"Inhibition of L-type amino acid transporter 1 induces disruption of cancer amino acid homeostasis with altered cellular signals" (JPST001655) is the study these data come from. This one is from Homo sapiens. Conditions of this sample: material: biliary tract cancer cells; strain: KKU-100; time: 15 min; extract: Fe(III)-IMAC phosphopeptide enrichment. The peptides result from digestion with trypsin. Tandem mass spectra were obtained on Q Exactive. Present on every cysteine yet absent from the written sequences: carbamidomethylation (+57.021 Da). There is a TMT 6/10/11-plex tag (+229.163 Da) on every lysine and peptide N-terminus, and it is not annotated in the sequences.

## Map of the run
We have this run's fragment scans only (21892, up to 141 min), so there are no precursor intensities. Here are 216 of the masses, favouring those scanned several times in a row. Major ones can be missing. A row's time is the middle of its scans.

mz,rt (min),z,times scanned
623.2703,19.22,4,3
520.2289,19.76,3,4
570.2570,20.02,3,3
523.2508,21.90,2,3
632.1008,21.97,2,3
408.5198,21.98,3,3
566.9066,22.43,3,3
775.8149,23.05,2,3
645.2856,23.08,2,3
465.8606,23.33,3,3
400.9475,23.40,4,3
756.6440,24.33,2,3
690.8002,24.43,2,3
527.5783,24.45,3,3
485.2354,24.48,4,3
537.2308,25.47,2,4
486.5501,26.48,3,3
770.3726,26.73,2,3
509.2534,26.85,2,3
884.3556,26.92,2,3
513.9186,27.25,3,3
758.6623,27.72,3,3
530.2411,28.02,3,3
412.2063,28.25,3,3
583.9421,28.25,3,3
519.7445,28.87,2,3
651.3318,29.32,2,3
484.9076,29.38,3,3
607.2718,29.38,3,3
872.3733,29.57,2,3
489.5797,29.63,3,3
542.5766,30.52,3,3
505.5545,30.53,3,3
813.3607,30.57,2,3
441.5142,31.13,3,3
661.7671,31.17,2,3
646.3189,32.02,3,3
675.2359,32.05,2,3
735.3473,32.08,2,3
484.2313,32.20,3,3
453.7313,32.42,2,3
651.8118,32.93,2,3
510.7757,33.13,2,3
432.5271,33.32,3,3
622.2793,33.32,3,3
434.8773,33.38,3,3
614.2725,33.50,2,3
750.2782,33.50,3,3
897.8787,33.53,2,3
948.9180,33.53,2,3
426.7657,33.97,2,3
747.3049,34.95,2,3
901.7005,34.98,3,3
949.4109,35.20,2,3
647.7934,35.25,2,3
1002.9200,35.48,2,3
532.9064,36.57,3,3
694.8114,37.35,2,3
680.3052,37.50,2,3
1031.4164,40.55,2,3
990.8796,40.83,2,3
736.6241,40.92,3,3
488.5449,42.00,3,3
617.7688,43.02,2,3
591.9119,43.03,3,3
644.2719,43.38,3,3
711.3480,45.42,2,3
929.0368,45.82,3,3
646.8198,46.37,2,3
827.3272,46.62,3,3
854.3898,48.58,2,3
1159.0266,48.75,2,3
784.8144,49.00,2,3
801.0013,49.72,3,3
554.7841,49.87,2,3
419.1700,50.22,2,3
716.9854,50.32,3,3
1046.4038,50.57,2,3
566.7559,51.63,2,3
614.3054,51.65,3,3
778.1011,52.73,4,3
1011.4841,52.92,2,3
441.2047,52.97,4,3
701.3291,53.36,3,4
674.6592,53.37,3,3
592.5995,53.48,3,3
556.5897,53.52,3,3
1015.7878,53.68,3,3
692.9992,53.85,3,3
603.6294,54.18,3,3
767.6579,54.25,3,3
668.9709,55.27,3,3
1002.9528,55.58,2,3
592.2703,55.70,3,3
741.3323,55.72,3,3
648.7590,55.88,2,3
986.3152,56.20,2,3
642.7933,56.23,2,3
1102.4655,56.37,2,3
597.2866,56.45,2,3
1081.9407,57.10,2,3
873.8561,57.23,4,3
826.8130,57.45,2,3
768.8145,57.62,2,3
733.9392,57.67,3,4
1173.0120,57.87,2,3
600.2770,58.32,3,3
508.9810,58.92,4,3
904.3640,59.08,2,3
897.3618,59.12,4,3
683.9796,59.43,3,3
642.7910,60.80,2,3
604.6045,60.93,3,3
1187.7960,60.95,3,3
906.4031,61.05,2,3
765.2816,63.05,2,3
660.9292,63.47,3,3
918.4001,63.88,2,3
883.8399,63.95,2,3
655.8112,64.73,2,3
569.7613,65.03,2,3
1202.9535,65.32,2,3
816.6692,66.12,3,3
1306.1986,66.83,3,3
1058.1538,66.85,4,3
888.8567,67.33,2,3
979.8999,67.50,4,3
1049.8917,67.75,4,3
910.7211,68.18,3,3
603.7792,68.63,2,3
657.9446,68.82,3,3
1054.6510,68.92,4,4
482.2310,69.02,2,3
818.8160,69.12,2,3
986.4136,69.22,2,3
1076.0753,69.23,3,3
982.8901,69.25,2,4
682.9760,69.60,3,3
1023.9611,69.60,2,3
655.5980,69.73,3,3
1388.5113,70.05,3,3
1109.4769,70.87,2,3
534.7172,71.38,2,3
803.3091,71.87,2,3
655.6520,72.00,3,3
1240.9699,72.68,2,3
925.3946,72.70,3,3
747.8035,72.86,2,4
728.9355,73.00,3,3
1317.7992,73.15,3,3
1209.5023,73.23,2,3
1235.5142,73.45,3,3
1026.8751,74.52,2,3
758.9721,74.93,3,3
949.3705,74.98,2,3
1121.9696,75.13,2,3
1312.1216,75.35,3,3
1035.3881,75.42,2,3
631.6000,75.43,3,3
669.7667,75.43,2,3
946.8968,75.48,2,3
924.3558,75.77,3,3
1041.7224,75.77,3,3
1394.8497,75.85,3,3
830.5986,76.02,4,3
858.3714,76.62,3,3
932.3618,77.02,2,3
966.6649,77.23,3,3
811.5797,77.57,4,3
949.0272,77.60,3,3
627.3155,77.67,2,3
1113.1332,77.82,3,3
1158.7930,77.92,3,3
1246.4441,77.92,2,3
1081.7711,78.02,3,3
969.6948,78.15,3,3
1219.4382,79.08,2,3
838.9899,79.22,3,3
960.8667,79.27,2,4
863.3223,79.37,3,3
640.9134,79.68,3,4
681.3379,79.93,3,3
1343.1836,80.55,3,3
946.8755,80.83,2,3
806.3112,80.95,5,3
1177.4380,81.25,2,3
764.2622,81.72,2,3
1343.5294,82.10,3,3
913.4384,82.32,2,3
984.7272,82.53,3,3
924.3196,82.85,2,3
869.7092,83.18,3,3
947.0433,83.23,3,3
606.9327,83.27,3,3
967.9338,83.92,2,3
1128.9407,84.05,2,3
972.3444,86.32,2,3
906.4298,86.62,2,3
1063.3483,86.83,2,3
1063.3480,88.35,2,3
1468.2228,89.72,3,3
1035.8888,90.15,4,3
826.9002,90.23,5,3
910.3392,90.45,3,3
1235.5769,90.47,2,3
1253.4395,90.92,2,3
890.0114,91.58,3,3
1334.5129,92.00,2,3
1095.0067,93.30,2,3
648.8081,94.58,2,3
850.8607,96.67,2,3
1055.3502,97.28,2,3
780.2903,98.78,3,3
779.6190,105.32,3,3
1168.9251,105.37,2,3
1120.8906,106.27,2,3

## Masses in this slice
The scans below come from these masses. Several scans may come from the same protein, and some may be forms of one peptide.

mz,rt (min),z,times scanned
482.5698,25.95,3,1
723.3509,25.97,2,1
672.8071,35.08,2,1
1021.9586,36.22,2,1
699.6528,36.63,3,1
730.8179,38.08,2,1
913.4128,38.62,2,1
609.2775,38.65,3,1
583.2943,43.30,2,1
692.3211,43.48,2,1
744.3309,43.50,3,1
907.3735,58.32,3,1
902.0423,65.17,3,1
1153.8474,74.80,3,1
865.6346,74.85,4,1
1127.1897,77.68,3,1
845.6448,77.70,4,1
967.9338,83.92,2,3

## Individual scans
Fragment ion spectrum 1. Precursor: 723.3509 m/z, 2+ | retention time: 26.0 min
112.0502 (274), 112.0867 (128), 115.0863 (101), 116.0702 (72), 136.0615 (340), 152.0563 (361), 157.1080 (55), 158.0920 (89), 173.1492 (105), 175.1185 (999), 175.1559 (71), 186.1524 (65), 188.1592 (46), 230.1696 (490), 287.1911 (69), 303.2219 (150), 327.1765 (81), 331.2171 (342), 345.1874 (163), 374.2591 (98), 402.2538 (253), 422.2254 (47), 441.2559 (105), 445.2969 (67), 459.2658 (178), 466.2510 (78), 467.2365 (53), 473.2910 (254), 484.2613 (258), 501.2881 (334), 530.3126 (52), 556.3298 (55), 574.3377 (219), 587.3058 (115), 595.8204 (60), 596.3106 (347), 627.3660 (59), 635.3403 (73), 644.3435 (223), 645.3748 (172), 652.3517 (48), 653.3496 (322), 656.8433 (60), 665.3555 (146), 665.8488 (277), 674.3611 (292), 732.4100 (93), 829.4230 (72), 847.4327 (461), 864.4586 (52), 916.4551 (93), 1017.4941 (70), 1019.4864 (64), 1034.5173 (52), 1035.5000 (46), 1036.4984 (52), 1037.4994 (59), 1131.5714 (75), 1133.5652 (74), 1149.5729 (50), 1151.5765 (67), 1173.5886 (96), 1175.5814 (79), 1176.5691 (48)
Possible peptides: {"TAATASDST[+79.9663]RR": "low, 60%", "TAATASDS[+79.9663]TRR": "low, 40%"}
From: NEDD8-conjugating enzyme UBE2F (UBE2F, Q969M7)
Assignments under the best match: Imm-R-NH3 = 112.0867, y1-H2O = 157.1080, y1-NH3 = 158.0920, y1 = 175.1185, tag ion = 230.1696, a1 = 303.2219, b1 = 331.2171, a2 = 374.2591, b2 = 402.2538, a3 = 445.2969, b3 = 473.2910, y4-H3PO4 = 501.2881, b4-H2O = 556.3298, b4 = 574.3377, b10-H3PO4^2 = 587.3058, b5-H2O = 627.3660, b5 = 645.3748, precursor-H3PO4^2 = 674.3611, b6 = 732.4100, b7-H2O = 829.4230, b7 = 847.4327, b8-H2O = 916.4551, b9-H3PO4 = 1017.4941

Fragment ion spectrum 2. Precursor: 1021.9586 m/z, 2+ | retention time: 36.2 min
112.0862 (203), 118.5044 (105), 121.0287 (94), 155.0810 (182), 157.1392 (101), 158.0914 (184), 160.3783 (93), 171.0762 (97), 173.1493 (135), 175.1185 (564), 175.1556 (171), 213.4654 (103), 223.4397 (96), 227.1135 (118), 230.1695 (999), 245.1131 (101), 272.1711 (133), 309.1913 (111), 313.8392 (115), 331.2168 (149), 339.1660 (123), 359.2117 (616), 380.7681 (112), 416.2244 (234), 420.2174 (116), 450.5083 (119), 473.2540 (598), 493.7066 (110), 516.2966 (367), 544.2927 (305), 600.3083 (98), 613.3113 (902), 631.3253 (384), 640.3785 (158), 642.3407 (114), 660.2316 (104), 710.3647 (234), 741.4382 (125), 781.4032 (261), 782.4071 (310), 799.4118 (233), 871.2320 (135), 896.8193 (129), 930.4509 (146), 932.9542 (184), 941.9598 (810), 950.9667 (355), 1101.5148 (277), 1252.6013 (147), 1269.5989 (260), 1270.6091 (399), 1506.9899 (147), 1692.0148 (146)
Possible peptides: {"GADTAPGQT[+79.9663]IAPTGGS[+79.9663]PR": "very low, 25%", "GADT[+79.9663]APGQTIAPTGGS[+79.9663]PR": "very low, 10%"}
From: Putative POM121-like protein 1-like (A6NNC1), if the peptide is right
Assignments under the best match: Imm-R-NH3 = 112.0862, y1-NH3 = 158.0914, y1 = 175.1185, tag ion = 230.1695, y2 = 272.1711, b3 = 473.2540, b7-H2O = 781.4032, b7 = 799.4118

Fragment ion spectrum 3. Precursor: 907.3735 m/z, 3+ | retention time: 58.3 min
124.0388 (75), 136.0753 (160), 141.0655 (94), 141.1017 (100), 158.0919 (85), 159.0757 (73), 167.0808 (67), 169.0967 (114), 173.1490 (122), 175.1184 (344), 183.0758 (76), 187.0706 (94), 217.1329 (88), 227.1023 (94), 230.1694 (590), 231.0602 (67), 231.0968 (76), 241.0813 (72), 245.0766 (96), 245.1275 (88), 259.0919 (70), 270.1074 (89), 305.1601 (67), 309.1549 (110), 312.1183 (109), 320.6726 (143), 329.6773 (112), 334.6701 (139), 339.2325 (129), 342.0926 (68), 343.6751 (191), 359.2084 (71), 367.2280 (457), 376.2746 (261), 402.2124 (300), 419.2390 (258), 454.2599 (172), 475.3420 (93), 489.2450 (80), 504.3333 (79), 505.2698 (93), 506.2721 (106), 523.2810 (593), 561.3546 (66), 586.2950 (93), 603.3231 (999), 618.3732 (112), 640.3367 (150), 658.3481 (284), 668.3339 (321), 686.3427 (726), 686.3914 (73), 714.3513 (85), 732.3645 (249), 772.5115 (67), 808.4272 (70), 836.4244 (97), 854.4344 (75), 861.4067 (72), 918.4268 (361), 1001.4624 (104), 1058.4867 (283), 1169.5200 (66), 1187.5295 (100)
Possible peptides: {"HSS[+79.9663]YPAGTEDDEGM[+15.9949]GEEPSPFR": "fairly high, 95%"}
From: Bcl2-associated agonist of cell death (BAD, Q92934)
Assignments: Imm-Y = 136.0753, GT-H2O internal = 141.0655, PA-CO internal = 141.1017, y1-NH3 = 158.0919, GT internal = 159.0757, PA internal = 169.0967, y1 = 175.1184, EG internal = 187.0706, EP internal = 227.1023, tag ion = 230.1694, DD internal = 231.0602, TE internal = 231.0968, EE-H2O internal = 241.0813, ED internal = 245.0766, y4-NH3^2 = 245.1275, EE internal = 259.0919, y2-NH3 = 305.1601, a1 = 339.2325, b4-H3PO4^2 = 343.6751, b1 = 367.2280, y3-NH3 = 402.2124, y3 = 419.2390, b2 = 454.2599, y4-NH3 = 489.2450, y4 = 506.2721, b3-H3PO4 = 523.2810, y5-NH3 = 586.2950, y5 = 603.3231, b4-H3PO4 = 686.3427, y6-H2O = 714.3513, y6 = 732.3645, b6-H3PO4 = 854.4344, y7 = 861.4067, y8 = 918.4268, y9-CH4SO = 1001.4624, y10-CH4SO = 1058.4867, y11-CH4SO = 1187.5295

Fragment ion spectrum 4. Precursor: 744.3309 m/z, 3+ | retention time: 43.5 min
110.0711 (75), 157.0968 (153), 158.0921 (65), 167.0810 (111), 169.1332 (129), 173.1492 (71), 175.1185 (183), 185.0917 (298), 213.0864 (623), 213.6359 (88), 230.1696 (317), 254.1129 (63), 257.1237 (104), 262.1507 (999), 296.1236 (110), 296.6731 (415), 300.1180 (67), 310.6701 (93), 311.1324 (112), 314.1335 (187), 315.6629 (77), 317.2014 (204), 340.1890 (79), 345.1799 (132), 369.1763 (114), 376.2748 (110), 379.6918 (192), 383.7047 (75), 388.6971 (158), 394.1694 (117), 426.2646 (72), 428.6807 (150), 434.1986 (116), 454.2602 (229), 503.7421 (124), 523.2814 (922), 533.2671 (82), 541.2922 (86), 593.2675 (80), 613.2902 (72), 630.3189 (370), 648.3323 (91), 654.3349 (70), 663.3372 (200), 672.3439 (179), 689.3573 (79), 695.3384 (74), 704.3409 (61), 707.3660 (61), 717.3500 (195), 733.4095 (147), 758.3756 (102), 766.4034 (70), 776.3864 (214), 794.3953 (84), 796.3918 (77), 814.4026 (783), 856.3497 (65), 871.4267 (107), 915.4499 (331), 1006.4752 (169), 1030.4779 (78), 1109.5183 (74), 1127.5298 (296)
Possible peptides: {"SHS[+79.9663]PSSPDPDTPSPVGDSR": "medium, 70%", "SHSPSS[+79.9663]PDPDTPSPVGDSR": "very low, 20%", "SHSPS[+79.9663]SPDPDTPSPVGDSR": "very low, 5%"}
From: Stromal interaction molecule 1 (STIM1, Q13586)
Assignments under the best match: Imm-H = 110.0711, VG internal = 157.0968, y1-NH3 = 158.0921, PS-H2O internal = 167.0810, y1 = 175.1185, PS internal = 185.0917, PD internal = 213.0864, tag ion = 230.1696, y2 = 262.1507, PDT-H2O internal = 296.1236, SPD internal = 300.1180, b4-H3PO4^2 = 310.6701, b3^2 = 311.1324, PDT internal = 314.1335, y6^2 = 315.6629, b1 = 317.2014, PSSP internal = 369.1763, b5-H2O^2 = 394.1694, a2 = 426.2646, y4 = 434.1986, b2 = 454.2602, b8-H3PO4^2 = 503.7421, b3-H3PO4 = 523.2814, y5 = 533.2671, a3 = 593.2675, y6-NH3 = 613.2902, y6 = 630.3189, b5-H3PO4 = 707.3660, y7 = 717.3500, b6-H3PO4 = 794.3953, y8-H2O = 796.3918, y8 = 814.4026, y9 = 915.4499, b8-H3PO4 = 1006.4752, y10 = 1030.4779, y11-H2O = 1109.5183, y11 = 1127.5298

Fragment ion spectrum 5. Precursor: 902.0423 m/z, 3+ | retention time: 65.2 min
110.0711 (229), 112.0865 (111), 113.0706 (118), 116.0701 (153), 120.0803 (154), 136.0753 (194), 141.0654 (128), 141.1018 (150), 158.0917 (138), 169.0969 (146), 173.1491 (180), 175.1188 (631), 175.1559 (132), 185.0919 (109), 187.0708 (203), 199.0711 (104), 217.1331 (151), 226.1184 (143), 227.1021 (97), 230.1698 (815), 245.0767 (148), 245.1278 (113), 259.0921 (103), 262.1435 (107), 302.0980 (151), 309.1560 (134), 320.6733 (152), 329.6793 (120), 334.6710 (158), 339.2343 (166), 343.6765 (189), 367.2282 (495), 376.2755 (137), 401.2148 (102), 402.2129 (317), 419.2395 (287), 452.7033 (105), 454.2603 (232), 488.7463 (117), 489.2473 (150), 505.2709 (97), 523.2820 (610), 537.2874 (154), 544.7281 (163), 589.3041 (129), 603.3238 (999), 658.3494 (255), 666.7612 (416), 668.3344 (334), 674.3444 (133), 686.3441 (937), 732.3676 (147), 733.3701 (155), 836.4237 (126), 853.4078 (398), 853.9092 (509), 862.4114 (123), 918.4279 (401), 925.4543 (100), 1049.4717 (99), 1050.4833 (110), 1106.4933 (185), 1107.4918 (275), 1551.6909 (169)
Against scan 3, the neutral mass is about 15.99 Da lighter. Shared peaks include that scan's b1, b2, y1, y3, y5, y6 and y8.
Possible peptides: {"HSS[+79.9663]YPAGTEDDEGMGEEPSPFR": "fairly high, 95%"}
From: Bcl2-associated agonist of cell death (BAD, Q92934)
Assignments: Imm-H = 110.0711, Imm-R-NH3 = 112.0865, Imm-F = 120.0803, Imm-Y = 136.0753, PA-CO internal = 141.1018, y1-NH3 = 158.0917, PA internal = 169.0969, y1 = 175.1188, PS internal = 185.0919, EG internal = 187.0708, PAG internal = 226.1184, EP internal = 227.1021, tag ion = 230.1698, ED internal = 245.0767, y4-NH3^2 = 245.1278, EE internal = 259.0921, b3-H3PO4^2 = 262.1435, DEG internal = 302.0980, a1 = 339.2343, b4-H3PO4^2 = 343.6765, b1 = 367.2282, y3-NH3 = 402.2129, y3 = 419.2395, b2 = 454.2603, y4-NH3 = 489.2473, b3-H3PO4 = 523.2820, y5 = 603.3238, b4-H3PO4 = 686.3441, y6 = 732.3676, y8 = 918.4279, y9 = 1049.4717, y9+i = 1050.4833, y10 = 1106.4933

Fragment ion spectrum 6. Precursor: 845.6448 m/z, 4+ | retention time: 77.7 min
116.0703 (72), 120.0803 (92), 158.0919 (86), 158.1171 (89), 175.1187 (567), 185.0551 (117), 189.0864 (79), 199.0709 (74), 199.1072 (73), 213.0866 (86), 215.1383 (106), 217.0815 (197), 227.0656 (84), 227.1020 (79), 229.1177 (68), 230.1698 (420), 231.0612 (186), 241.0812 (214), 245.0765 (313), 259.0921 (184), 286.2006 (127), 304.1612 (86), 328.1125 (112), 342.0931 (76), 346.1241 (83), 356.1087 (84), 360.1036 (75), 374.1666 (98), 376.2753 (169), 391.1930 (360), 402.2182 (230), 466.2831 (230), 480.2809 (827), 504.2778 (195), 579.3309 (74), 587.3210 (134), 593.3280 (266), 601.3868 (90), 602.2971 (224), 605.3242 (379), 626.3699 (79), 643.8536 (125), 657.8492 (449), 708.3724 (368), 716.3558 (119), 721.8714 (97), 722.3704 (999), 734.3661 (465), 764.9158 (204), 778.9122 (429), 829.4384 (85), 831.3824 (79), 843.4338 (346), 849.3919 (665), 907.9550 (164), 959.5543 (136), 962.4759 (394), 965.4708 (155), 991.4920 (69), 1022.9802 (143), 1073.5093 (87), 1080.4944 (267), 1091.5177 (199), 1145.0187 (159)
Possible peptides: {"GDAEKPEEELEEDDDEELDETLSER": "high, 99%"}
From: Mitochondrial import receptor subunit TOM22 homolog (TOMM22, Q9NS69)
Assignments: y1-NH3 = 158.0919, y1 = 175.1187, SE-CO internal = 189.0864, SE-H2O internal = 199.0709, PE-CO internal = 199.1072, TL internal = 215.1383, SE internal = 217.0815, ED-H2O internal = 227.0656, PE internal = 227.1020, LD internal = 229.1177, tag ion = 230.1698, DD internal = 231.0612, EE-H2O internal = 241.0812, ED internal = 245.0765, EE internal = 259.0921, y2 = 304.1612, DET-H2O internal = 328.1125, EDD-H2O internal = 342.0931, DET internal = 346.1241, EDD internal = 360.1036, y3-NH3 = 374.1666, y3 = 391.1930, b2 = 402.2182, b5^2 = 480.2809, y4 = 504.2778, b7^2 = 593.3280, b4 = 602.2971, y5 = 605.3242, b8^2 = 657.8492, y6-H2O = 716.3558, b9^2 = 722.3704, y6 = 734.3661, b10^2 = 778.9122, y7-H2O = 831.3824, b11^2 = 843.4338, y7 = 849.3919, b12^2 = 907.9550, b5 = 959.5543, y8 = 962.4759, b13^2 = 965.4708, b14^2 = 1022.9802, y9-H2O = 1073.5093, b15^2 = 1080.4944, y9 = 1091.5177, b16^2 = 1145.0187

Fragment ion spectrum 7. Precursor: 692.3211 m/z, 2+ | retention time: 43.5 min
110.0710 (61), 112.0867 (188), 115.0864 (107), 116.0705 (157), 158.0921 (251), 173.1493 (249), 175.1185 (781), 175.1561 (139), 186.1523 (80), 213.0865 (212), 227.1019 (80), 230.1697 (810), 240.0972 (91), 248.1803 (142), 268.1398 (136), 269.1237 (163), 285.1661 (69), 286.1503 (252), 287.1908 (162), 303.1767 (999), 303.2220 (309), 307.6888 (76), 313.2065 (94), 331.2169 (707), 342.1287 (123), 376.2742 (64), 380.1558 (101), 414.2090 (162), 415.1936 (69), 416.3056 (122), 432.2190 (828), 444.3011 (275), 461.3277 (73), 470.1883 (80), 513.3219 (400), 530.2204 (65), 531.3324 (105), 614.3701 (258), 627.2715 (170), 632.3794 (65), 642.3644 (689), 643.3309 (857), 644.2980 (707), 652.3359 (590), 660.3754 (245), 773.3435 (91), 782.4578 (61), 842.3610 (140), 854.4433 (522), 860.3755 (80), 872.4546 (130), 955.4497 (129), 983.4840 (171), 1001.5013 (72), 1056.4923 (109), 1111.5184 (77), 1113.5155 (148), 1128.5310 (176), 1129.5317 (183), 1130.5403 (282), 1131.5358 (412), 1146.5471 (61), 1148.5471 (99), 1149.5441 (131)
Possible peptides: {"TIS[+79.9663]EPDEQR": "high, 99%"}
From: Tight junction protein ZO-3 (TJP3, O95049)
Assignments: Imm-R-NH3 = 112.0867, y1-NH3 = 158.0921, y1 = 175.1185, PD internal = 213.0865, EP internal = 227.1019, tag ion = 230.1697, y2-H2O = 285.1661, y2-NH3 = 286.1503, y2 = 303.1767, a1 = 303.2220, b1 = 331.2169, EPD internal = 342.1287, y3-H2O = 414.2090, y3-NH3 = 415.1936, a2 = 416.3056, y3 = 432.2190, b2 = 444.3011, PDEQ internal = 470.1883, b3-H3PO4 = 513.3219, y4-NH3 = 530.2204, y5-NH3 = 627.2715, b4-H3PO4 = 642.3644, precursor-H3PO4^2 = 643.3309, y5 = 644.2980, y6 = 773.3435, y7-H3PO4 = 842.3610, b6-H3PO4 = 854.4433, y8-H3PO4 = 955.4497, b7-H3PO4 = 983.4840

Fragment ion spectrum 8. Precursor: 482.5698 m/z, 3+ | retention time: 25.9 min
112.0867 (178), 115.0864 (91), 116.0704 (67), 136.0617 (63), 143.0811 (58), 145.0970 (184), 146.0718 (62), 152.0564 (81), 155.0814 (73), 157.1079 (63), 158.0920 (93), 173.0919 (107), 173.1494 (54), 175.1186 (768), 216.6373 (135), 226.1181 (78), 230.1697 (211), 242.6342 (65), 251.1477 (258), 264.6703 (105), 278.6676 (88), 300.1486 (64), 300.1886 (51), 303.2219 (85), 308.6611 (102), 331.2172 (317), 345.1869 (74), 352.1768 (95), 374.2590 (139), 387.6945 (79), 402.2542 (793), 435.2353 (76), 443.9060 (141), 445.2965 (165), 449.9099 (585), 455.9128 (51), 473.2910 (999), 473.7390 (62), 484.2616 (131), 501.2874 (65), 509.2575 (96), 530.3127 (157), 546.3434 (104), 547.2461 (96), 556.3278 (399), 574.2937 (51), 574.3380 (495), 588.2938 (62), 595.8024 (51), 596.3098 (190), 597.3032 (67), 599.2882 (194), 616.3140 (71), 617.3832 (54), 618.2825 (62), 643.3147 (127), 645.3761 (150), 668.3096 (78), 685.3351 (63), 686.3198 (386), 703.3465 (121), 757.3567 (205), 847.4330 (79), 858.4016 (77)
Possible peptides: {"TAATASDS[+79.9663]TRR": "medium, 80%", "TAATASDST[+79.9663]RR": "very low, 20%"}
From: NEDD8-conjugating enzyme UBE2F (UBE2F, Q969M7)
Assignments under the best match: Imm-R-NH3 = 112.0867, AA-CO internal = 115.0864, AA internal = 143.0811, AT-CO internal = 145.0970, AT-H2O internal = 155.0814, y1-H2O = 157.1079, y1-NH3 = 158.0920, AT internal = 173.0919, y1 = 175.1186, y3^2 = 216.6373, tag ion = 230.1697, y4-H3PO4^2 = 251.1477, a1 = 303.2219, y5-H3PO4^2 = 308.6611, b1 = 331.2172, y6-H3PO4^2 = 352.1768, a2 = 374.2590, y7-H3PO4^2 = 387.6945, b2 = 402.2542, a3 = 445.2965, precursor-H3PO4^3 = 449.9099, b3 = 473.2910, y9-H3PO4^2 = 473.7390, y4-H3PO4 = 501.2874, y10-H3PO4^2 = 509.2575, a4 = 546.3434, b4-H2O = 556.3278, b4 = 574.3380, y5-H3PO4 = 616.3140, a5 = 617.3832, b5 = 645.3761, y6-H3PO4 = 703.3465, b7 = 847.4330

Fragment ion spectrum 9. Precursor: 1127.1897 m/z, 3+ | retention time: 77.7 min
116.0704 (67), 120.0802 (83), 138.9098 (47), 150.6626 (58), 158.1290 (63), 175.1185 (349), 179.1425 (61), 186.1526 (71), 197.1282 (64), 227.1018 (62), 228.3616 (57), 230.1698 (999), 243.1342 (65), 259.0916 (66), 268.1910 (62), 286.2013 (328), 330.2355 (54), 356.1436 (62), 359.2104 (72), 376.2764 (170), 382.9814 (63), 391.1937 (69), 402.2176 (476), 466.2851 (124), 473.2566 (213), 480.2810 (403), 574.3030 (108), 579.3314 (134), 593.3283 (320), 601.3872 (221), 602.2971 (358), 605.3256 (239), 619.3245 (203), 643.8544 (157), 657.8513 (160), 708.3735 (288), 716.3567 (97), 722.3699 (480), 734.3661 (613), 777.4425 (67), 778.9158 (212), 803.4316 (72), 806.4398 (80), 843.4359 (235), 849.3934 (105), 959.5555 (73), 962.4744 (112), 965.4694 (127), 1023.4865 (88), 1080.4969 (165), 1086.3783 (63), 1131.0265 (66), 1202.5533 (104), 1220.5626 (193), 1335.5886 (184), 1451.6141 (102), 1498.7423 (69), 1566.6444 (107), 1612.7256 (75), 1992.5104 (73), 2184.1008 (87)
The same neutral mass as scan 6, at another charge and at about the same time. Shared peaks include scan 6's b13^2, b15^2, y1, y3, y5, y6, y7 and y8.
Possible peptides: {"GDAEKPEEELEEDDDEELDETLSER": "high, 99%"}
From: Mitochondrial import receptor subunit TOM22 homolog (TOMM22, Q9NS69)
Assignments: y1 = 175.1185, PE internal = 227.1018, tag ion = 230.1698, EL internal = 243.1342, EE internal = 259.0916, PEE internal = 356.1436, y3 = 391.1937, b2 = 402.2176, b3 = 473.2566, b5^2 = 480.2810, a4 = 574.3030, b7^2 = 593.3283, b4 = 602.2971, y5 = 605.3256, b8^2 = 657.8513, y6-H2O = 716.3567, b9^2 = 722.3699, y6 = 734.3661, b10^2 = 778.9158, b11^2 = 843.4359, y7 = 849.3934, b5 = 959.5555, y8 = 962.4744, b13^2 = 965.4694, b15^2 = 1080.4969, y10-H2O = 1202.5533, y10 = 1220.5626, y11 = 1335.5886

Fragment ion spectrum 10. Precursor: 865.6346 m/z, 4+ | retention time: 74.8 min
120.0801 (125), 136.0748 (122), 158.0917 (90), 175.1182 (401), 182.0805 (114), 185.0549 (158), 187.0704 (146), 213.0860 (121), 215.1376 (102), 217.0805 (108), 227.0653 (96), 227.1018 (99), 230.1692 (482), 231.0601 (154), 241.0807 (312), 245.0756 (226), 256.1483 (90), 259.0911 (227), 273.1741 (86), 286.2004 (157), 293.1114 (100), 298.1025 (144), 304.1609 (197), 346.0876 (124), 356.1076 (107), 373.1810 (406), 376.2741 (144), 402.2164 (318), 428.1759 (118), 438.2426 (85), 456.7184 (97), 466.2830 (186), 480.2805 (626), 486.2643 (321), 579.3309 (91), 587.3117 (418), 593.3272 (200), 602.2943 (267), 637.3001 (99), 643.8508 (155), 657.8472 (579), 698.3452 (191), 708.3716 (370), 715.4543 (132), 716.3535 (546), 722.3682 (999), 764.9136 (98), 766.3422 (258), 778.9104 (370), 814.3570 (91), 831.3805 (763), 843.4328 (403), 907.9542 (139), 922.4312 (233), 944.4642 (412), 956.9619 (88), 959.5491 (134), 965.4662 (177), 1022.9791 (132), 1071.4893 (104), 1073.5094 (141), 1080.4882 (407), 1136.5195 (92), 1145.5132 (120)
Relative to scan 6, this peptide measures about 79.96 Da heavier. The peaks in common include that scan's b10^2, b11^2, b12^2, b13^2, b14^2, b15^2, y1 and y2.
Possible peptides: {"GDAEKPEEELEEDDDEELDETLS[+79.9663]ER": "high, 99%"}
From: Mitochondrial import receptor subunit TOM22 homolog (TOMM22, Q9NS69)
Assignments: y1-NH3 = 158.0917, y1 = 175.1182, DA internal = 187.0704, TL internal = 215.1376, ED-CO internal = 217.0805, ED-H2O internal = 227.0653, PE internal = 227.1018, tag ion = 230.1692, DD internal = 231.0601, EE-H2O internal = 241.0807, ED internal = 245.0756, EE internal = 259.0911, y2 = 304.1609, DDD internal = 346.0876, y3-H3PO4 = 373.1810, b2 = 402.2164, b5^2 = 480.2805, y4-H3PO4 = 486.2643, y5-H3PO4 = 587.3117, b7^2 = 593.3272, b4 = 602.2943, b8^2 = 657.8472, y6-H3PO4 = 716.3535, b9^2 = 722.3682, b10^2 = 778.9104, y7-H3PO4 = 831.3805, b11^2 = 843.4328, b12^2 = 907.9542, y8-H3PO4 = 944.4642, b5 = 959.5491, b13^2 = 965.4662, b14^2 = 1022.9791, b15-H2O^2 = 1071.4893, y9-H3PO4 = 1073.5094, b15^2 = 1080.4882

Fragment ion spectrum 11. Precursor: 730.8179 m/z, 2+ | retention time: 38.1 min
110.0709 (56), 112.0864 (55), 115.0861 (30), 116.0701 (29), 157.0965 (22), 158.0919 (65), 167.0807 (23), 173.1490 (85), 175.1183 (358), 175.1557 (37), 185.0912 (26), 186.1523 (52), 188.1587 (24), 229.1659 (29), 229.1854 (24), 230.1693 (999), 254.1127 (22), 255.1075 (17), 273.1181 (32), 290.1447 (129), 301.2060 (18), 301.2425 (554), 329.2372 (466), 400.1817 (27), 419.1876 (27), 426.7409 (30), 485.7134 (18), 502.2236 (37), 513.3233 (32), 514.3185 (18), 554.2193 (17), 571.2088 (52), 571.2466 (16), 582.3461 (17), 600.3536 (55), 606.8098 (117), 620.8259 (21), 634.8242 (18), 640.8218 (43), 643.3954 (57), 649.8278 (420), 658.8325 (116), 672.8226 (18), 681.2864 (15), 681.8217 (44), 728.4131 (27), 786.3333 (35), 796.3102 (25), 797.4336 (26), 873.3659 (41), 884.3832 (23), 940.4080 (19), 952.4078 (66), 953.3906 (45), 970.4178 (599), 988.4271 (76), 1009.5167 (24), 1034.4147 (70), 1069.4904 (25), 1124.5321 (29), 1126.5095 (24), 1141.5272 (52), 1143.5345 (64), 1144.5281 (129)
Possible peptides: {"VPSSQS[+79.9663]M[+15.9949]EDR": "high, 99%"}
From: Tight junction protein ZO-3 (TJP3, O95049)
Assignments: Imm-R-NH3 = 112.0864, y1-NH3 = 158.0919, y1 = 175.1183, tag ion = 230.1693, y2-NH3 = 273.1181, y2 = 290.1447, a1 = 301.2425, b1 = 329.2372, PSSQ internal = 400.1817, y3 = 419.1876, y4-CH4SO = 502.2236, b3 = 513.3233, b4-H2O = 582.3461, b4 = 600.3536, precursor-H3PO4^2 = 681.8217, b5 = 728.4131, b6-H3PO4 = 797.4336, y9-H3PO4 = 1034.4147

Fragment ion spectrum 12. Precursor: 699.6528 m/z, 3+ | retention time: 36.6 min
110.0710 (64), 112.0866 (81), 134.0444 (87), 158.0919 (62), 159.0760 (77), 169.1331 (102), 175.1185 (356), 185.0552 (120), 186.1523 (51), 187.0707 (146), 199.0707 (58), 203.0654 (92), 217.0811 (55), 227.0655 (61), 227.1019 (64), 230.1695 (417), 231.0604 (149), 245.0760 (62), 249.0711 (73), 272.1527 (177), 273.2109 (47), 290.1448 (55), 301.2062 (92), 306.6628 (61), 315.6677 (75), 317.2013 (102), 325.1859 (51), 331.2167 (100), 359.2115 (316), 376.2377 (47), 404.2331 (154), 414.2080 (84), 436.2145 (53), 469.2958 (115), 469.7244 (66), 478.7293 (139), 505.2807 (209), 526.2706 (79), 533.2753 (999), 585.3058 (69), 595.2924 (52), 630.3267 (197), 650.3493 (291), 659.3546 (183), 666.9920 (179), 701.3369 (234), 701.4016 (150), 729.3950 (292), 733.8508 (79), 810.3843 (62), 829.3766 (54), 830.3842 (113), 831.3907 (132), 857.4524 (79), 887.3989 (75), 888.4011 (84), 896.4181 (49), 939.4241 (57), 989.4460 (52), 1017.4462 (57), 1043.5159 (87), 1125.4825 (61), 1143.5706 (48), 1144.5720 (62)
Possible peptides: {"SSEPVQADESQS[+79.9663]PRDR": "high, 98%"}
From: Tight junction protein ZO-3 (TJP3, O95049)
Assignments: Imm-R-NH3 = 112.0866, y1-NH3 = 158.0919, AD-CO internal = 159.0760, y1 = 175.1185, AD internal = 187.0707, SE-H2O internal = 199.0707, SE internal = 217.0811, DE-H2O internal = 227.0655, EP internal = 227.1019, tag ion = 230.1695, DE internal = 245.0760, y4^2 = 272.1527, y2 = 290.1448, y5-H3PO4^2 = 306.6628, b1 = 317.2013, PVQ internal = 325.1859, a2 = 376.2377, b2 = 404.2331, y7-H3PO4^2 = 414.2080, y8-H3PO4^2 = 478.7293, a3 = 505.2807, y4-NH3 = 526.2706, b3 = 533.2753, b4 = 630.3267, precursor-H3PO4^3 = 666.9920, a5 = 701.4016, b5 = 729.3950, y13-H3PO4^2 = 733.8508, b6 = 857.4524, b8 = 1043.5159

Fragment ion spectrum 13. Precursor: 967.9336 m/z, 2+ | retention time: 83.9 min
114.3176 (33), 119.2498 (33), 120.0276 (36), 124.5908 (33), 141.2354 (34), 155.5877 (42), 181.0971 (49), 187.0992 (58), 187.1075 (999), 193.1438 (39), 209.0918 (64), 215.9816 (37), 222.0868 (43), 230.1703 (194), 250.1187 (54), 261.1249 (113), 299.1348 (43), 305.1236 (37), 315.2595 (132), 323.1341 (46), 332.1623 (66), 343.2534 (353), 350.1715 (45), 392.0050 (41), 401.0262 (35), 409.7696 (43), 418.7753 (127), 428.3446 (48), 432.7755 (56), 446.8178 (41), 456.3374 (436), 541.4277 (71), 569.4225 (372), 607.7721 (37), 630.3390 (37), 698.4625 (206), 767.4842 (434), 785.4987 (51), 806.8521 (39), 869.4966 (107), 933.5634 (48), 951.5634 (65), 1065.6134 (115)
Possible peptides: {"LIIES[+79.9663]PSNTSS[+79.9663]TEPA": "very low, 20%", "LIIES[+79.9663]PSNTS[+79.9663]STEPA": "very low, 20%", "LIIES[+79.9663]PSNTSST[+79.9663]EPA": "very low, 15%", "LIIESPS[+79.9663]NTS[+79.9663]STEPA": "very low, 10%"}
From: Coilin (COIL, P38432), if the peptide is right
Assignments under the best match: y2 = 187.1075, tag ion = 230.1703, PSN internal = 299.1348, a1 = 315.2595, b1 = 343.2534, a2 = 428.3446, b2 = 456.3374, a3 = 541.4277, b3 = 569.4225, b4 = 698.4625, b5-H3PO4 = 767.4842, b7-H3PO4 = 951.5634, b8-H3PO4 = 1065.6134

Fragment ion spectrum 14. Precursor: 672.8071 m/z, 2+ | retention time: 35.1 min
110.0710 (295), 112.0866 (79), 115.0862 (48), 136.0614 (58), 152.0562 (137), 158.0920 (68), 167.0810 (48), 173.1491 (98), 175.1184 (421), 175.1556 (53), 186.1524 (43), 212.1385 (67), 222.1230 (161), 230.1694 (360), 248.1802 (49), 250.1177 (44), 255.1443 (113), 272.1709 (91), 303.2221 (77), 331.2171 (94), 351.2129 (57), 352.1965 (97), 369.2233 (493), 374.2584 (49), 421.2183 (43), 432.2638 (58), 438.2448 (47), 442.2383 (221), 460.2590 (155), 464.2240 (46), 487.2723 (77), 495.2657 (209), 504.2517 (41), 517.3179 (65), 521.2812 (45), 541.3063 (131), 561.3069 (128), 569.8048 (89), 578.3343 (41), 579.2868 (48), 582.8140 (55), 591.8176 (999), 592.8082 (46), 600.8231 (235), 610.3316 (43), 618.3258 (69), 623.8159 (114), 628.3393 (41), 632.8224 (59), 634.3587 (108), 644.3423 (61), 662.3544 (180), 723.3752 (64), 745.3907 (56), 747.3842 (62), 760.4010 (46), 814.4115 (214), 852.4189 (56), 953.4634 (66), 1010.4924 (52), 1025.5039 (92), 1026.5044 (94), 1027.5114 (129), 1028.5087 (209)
Possible peptides: {"TETTM[+15.9949]S[+79.9663]PPR": "high, 99%"}
From: Zinc finger protein 646 (ZNF646, O15015)
Assignments: Imm-R-NH3 = 112.0866, y1-NH3 = 158.0920, y1 = 175.1184, tag ion = 230.1694, y2-NH3 = 255.1443, y2 = 272.1709, a1 = 303.2221, b1 = 331.2171, y3-H2O = 351.2129, y3-NH3 = 352.1965, y3 = 369.2233, a2 = 432.2638, y4-H3PO4 = 438.2448, b2 = 460.2590, b3 = 561.3069, precursor-H3PO4^2 = 623.8159, a4 = 634.3587, b4-H2O = 644.3423, b4 = 662.3544, b5-CH4SO = 745.3907

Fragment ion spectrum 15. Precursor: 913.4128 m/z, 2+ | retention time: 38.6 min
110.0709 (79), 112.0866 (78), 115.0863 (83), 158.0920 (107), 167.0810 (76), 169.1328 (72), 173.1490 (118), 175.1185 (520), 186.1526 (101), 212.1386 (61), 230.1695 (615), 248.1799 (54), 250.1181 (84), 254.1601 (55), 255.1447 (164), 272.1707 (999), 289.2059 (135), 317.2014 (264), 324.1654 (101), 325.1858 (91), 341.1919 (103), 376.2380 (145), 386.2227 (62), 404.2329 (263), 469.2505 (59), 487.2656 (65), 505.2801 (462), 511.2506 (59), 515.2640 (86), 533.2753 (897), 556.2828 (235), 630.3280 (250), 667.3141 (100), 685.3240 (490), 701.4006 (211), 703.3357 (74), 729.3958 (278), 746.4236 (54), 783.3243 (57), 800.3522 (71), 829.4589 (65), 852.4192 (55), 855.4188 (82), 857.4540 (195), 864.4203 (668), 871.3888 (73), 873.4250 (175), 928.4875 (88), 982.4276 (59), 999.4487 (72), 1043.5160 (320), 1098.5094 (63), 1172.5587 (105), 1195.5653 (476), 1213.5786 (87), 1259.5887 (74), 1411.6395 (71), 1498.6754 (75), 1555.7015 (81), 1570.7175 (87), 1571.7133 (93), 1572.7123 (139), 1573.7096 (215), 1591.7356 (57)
Compared with scan 12, this peptide measures about 271.13 Da lighter. The peaks in common include scan 12's b1, b2, b3, b4, b5, b6, b8 and y1.
Possible peptides: {"SSEPVQADESQS[+79.9663]PR": "high, 99%"}
From: Tight junction protein ZO-3 (TJP3, O95049)
Assignments: Imm-R-NH3 = 112.0866, y1-NH3 = 158.0920, y1 = 175.1185, tag ion = 230.1695, y2-H2O = 254.1601, y2-NH3 = 255.1447, y2 = 272.1707, a1 = 289.2059, b1 = 317.2014, PVQ internal = 325.1858, y3-H3PO4 = 341.1919, a2 = 376.2380, b2-H2O = 386.2227, b2 = 404.2329, y4-H3PO4 = 469.2505, a3 = 505.2801, PVQAD internal = 511.2506, b3-H2O = 515.2640, b3 = 533.2753, y5-H3PO4 = 556.2828, b4 = 630.3280, y6-H3PO4 = 685.3240, a5 = 701.4006, b5 = 729.3958, y7-H3PO4 = 800.3522, a6 = 829.4589, b6 = 857.4540, precursor-H3PO4^2 = 864.4203, y8-H3PO4 = 871.3888, b7 = 928.4875, y9-H3PO4 = 999.4487, b8 = 1043.5160, y10-H3PO4 = 1098.5094, b9 = 1172.5587, y11-H3PO4 = 1195.5653, b10 = 1259.5887, y13-H3PO4 = 1411.6395

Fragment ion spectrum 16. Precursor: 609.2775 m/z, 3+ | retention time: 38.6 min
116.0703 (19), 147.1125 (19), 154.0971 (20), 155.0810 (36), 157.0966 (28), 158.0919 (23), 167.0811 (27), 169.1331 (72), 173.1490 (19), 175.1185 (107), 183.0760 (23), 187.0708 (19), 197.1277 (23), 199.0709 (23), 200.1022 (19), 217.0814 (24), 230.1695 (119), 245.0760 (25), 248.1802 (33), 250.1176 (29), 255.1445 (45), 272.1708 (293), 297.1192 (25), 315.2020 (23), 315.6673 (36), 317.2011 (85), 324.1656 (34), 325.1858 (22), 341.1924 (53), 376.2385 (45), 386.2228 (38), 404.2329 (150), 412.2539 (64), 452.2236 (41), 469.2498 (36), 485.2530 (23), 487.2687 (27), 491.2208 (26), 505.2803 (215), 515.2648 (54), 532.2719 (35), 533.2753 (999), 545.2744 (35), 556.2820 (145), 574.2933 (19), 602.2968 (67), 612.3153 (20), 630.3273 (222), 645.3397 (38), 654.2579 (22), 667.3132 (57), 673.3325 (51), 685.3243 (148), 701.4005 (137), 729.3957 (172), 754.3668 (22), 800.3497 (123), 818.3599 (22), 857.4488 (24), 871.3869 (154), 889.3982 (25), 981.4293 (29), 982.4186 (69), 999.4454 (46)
Same neutral mass as scan 15, in a different charge state and at about the same time. Recurring here: scan 15's b1, b2, b3, b4, b5, b6, y1 and y2.
Possible peptides: {"SSEPVQADESQS[+79.9663]PR": "fairly high, 95%"}
From: Tight junction protein ZO-3 (TJP3, O95049)
Assignments: y1-NH3 = 158.0919, PV-CO internal = 169.1331, y1 = 175.1185, AD internal = 187.0708, PV internal = 197.1277, SE-H2O internal = 199.0709, QA internal = 200.1022, SE internal = 217.0814, tag ion = 230.1695, DE internal = 245.0760, y2-NH3 = 255.1445, y2 = 272.1708, b1 = 317.2011, PVQ internal = 325.1858, y3-H3PO4 = 341.1924, a2 = 376.2385, b2-H2O = 386.2228, b2 = 404.2329, y4-H3PO4 = 469.2498, a3 = 505.2803, b3-H2O = 515.2648, b3 = 533.2753, y5-H3PO4 = 556.2820, b4-H2O = 612.3153, b4 = 630.3273, y5 = 654.2579, y6-H3PO4 = 685.3243, a5 = 701.4005, b5 = 729.3957, y7-H3PO4 = 800.3497, b6 = 857.4488, y8-H3PO4 = 871.3869, y9-H3PO4 = 999.4454

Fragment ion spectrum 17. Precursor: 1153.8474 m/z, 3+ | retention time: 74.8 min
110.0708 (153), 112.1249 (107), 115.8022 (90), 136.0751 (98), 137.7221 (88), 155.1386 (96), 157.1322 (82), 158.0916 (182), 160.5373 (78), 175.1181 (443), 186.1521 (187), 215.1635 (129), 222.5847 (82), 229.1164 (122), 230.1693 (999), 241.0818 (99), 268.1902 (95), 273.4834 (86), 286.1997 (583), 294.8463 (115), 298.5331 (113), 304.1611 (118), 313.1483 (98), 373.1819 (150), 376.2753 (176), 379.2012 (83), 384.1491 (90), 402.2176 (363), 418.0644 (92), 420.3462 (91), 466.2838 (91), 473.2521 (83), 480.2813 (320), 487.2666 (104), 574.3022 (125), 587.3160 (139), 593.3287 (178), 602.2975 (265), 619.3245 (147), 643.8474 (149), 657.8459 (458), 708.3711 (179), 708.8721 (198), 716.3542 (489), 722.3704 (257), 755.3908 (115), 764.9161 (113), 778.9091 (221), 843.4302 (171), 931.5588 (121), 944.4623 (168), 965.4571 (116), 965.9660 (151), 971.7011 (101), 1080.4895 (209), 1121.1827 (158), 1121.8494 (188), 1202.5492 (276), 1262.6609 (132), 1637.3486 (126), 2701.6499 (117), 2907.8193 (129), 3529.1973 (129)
The same neutral mass as scan 10, at another charge and at about the same time. Recurring here: that scan's b8^2, b9^2, b10^2, b11^2, b13^2, b15^2, y1 and y2.
Possible peptides: {"GDAEKPEEELEEDDDEELDETLS[+79.9663]ER": "fairly high, 95%", "GDAEKPEEELEEDDDEELDET[+79.9663]LSER": "very low, 5%"}
From: Mitochondrial import receptor subunit TOM22 homolog (TOMM22, Q9NS69)
Assignments under the best match: y1-NH3 = 158.0916, y1 = 175.1181, LD internal = 229.1164, tag ion = 230.1693, y2 = 304.1611, y3-H3PO4 = 373.1819, b2 = 402.2176, b3 = 473.2521, b5^2 = 480.2813, a4 = 574.3022, y5-H3PO4 = 587.3160, b7^2 = 593.3287, b4 = 602.2975, b8^2 = 657.8459, y6-H3PO4 = 716.3542, b9^2 = 722.3704, b10^2 = 778.9091, b11^2 = 843.4302, y8-H3PO4 = 944.4623, b13^2 = 965.4571, b13^2+i = 965.9660, b15^2 = 1080.4895, precursor-H3PO4^3 = 1121.1827, y10-H3PO4 = 1202.5492

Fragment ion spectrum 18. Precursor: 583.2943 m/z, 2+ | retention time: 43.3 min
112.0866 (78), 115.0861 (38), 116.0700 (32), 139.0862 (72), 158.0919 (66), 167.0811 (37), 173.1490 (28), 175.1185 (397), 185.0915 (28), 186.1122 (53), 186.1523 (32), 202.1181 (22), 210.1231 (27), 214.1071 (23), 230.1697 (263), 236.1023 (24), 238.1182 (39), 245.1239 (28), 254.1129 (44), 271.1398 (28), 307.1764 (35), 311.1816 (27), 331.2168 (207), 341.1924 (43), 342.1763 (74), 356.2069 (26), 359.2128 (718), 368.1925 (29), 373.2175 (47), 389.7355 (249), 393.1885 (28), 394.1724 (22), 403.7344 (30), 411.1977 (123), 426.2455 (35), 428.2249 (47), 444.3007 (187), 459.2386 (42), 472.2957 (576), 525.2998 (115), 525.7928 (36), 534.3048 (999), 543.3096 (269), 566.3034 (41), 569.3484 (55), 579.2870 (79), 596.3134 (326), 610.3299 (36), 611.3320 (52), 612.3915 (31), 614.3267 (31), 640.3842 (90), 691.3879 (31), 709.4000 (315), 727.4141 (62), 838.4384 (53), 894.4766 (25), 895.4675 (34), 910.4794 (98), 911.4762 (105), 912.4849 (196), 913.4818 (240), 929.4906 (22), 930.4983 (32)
Possible peptides: {"EIPAS[+79.9663]PSR": "fairly high, 85%", "EIPASPS[+79.9663]R": "very low, 10%"}
From: G2 and S phase-expressed protein 1 (GTSE1, Q9NYZ3)
Assignments under the best match: Imm-R-NH3 = 112.0866, y1-NH3 = 158.0919, PS-H2O internal = 167.0811, y1 = 175.1185, PS internal = 185.0915, tag ion = 230.1697, y2-NH3 = 245.1239, a1 = 331.2168, y3-H2O = 341.1924, y3-NH3 = 342.1763, b1 = 359.2128, y4-H3PO4 = 428.2249, a2 = 444.3007, b2 = 472.2957, precursor-H3PO4^2 = 534.3048, b3 = 569.3484, y6-H3PO4 = 596.3134, a4 = 612.3915, b4 = 640.3842, b5-H3PO4 = 709.4000

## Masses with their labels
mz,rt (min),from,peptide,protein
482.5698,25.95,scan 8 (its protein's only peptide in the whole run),TAATASDS[+79.9663]TRR (site uncertain),UBE2F (rests on one peptide)
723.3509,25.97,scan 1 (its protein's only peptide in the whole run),TAATASDST[+79.9663]RR (site uncertain),UBE2F (rests on one peptide)
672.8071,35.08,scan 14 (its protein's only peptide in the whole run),TETTM[+15.9949]S[+79.9663]PPR,ZNF646 (rests on one peptide)
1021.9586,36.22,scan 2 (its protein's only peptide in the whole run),GADTAPGQT[+79.9663]IAPTGGS[+79.9663]PR (only a guess),"Putative POM121-like protein 1-like (A6NNC1), if the peptide is right (rests on one peptide)"
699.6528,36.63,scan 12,SSEPVQADESQS[+79.9663]PRDR,TJP3
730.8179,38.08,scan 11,VPSSQS[+79.9663]M[+15.9949]EDR,TJP3
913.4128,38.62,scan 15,SSEPVQADESQS[+79.9663]PR,TJP3
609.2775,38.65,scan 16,SSEPVQADESQS[+79.9663]PR,TJP3
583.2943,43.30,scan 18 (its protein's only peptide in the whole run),EIPAS[+79.9663]PSR (site uncertain),GTSE1 (rests on one peptide)
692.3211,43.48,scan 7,TIS[+79.9663]EPDEQR,TJP3
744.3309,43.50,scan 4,SHS[+79.9663]PSSPDPDTPSPVGDSR (site uncertain),STIM1
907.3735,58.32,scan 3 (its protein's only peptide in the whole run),HSS[+79.9663]YPAGTEDDEGM[+15.9949]GEEPSPFR,BAD (rests on one peptide)
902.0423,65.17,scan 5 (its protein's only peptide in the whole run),HSS[+79.9663]YPAGTEDDEGMGEEPSPFR,BAD (rests on one peptide)
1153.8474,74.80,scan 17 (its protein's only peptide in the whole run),GDAEKPEEELEEDDDEELDETLS[+79.9663]ER (site uncertain),TOMM22 (rests on one peptide)
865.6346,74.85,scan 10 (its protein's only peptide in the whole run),GDAEKPEEELEEDDDEELDETLS[+79.9663]ER,TOMM22 (rests on one peptide)
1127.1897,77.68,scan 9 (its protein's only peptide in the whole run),GDAEKPEEELEEDDDEELDETLSER,TOMM22 (rests on one peptide)
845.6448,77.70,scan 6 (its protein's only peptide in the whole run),GDAEKPEEELEEDDDEELDETLSER,TOMM22 (rests on one peptide)
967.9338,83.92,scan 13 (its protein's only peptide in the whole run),LIIES[+79.9663]PSNTSS[+79.9663]TEPA (only a guess),"COIL, if the peptide is right (rests on one peptide)"

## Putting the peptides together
- Scans 7, 11, 12, 15 and 16: 4 peptides of Tight junction protein ZO-3 (TJP3, O95049). These scans cover residues 344-352, 366-375 and 845-860 of its 919 residues.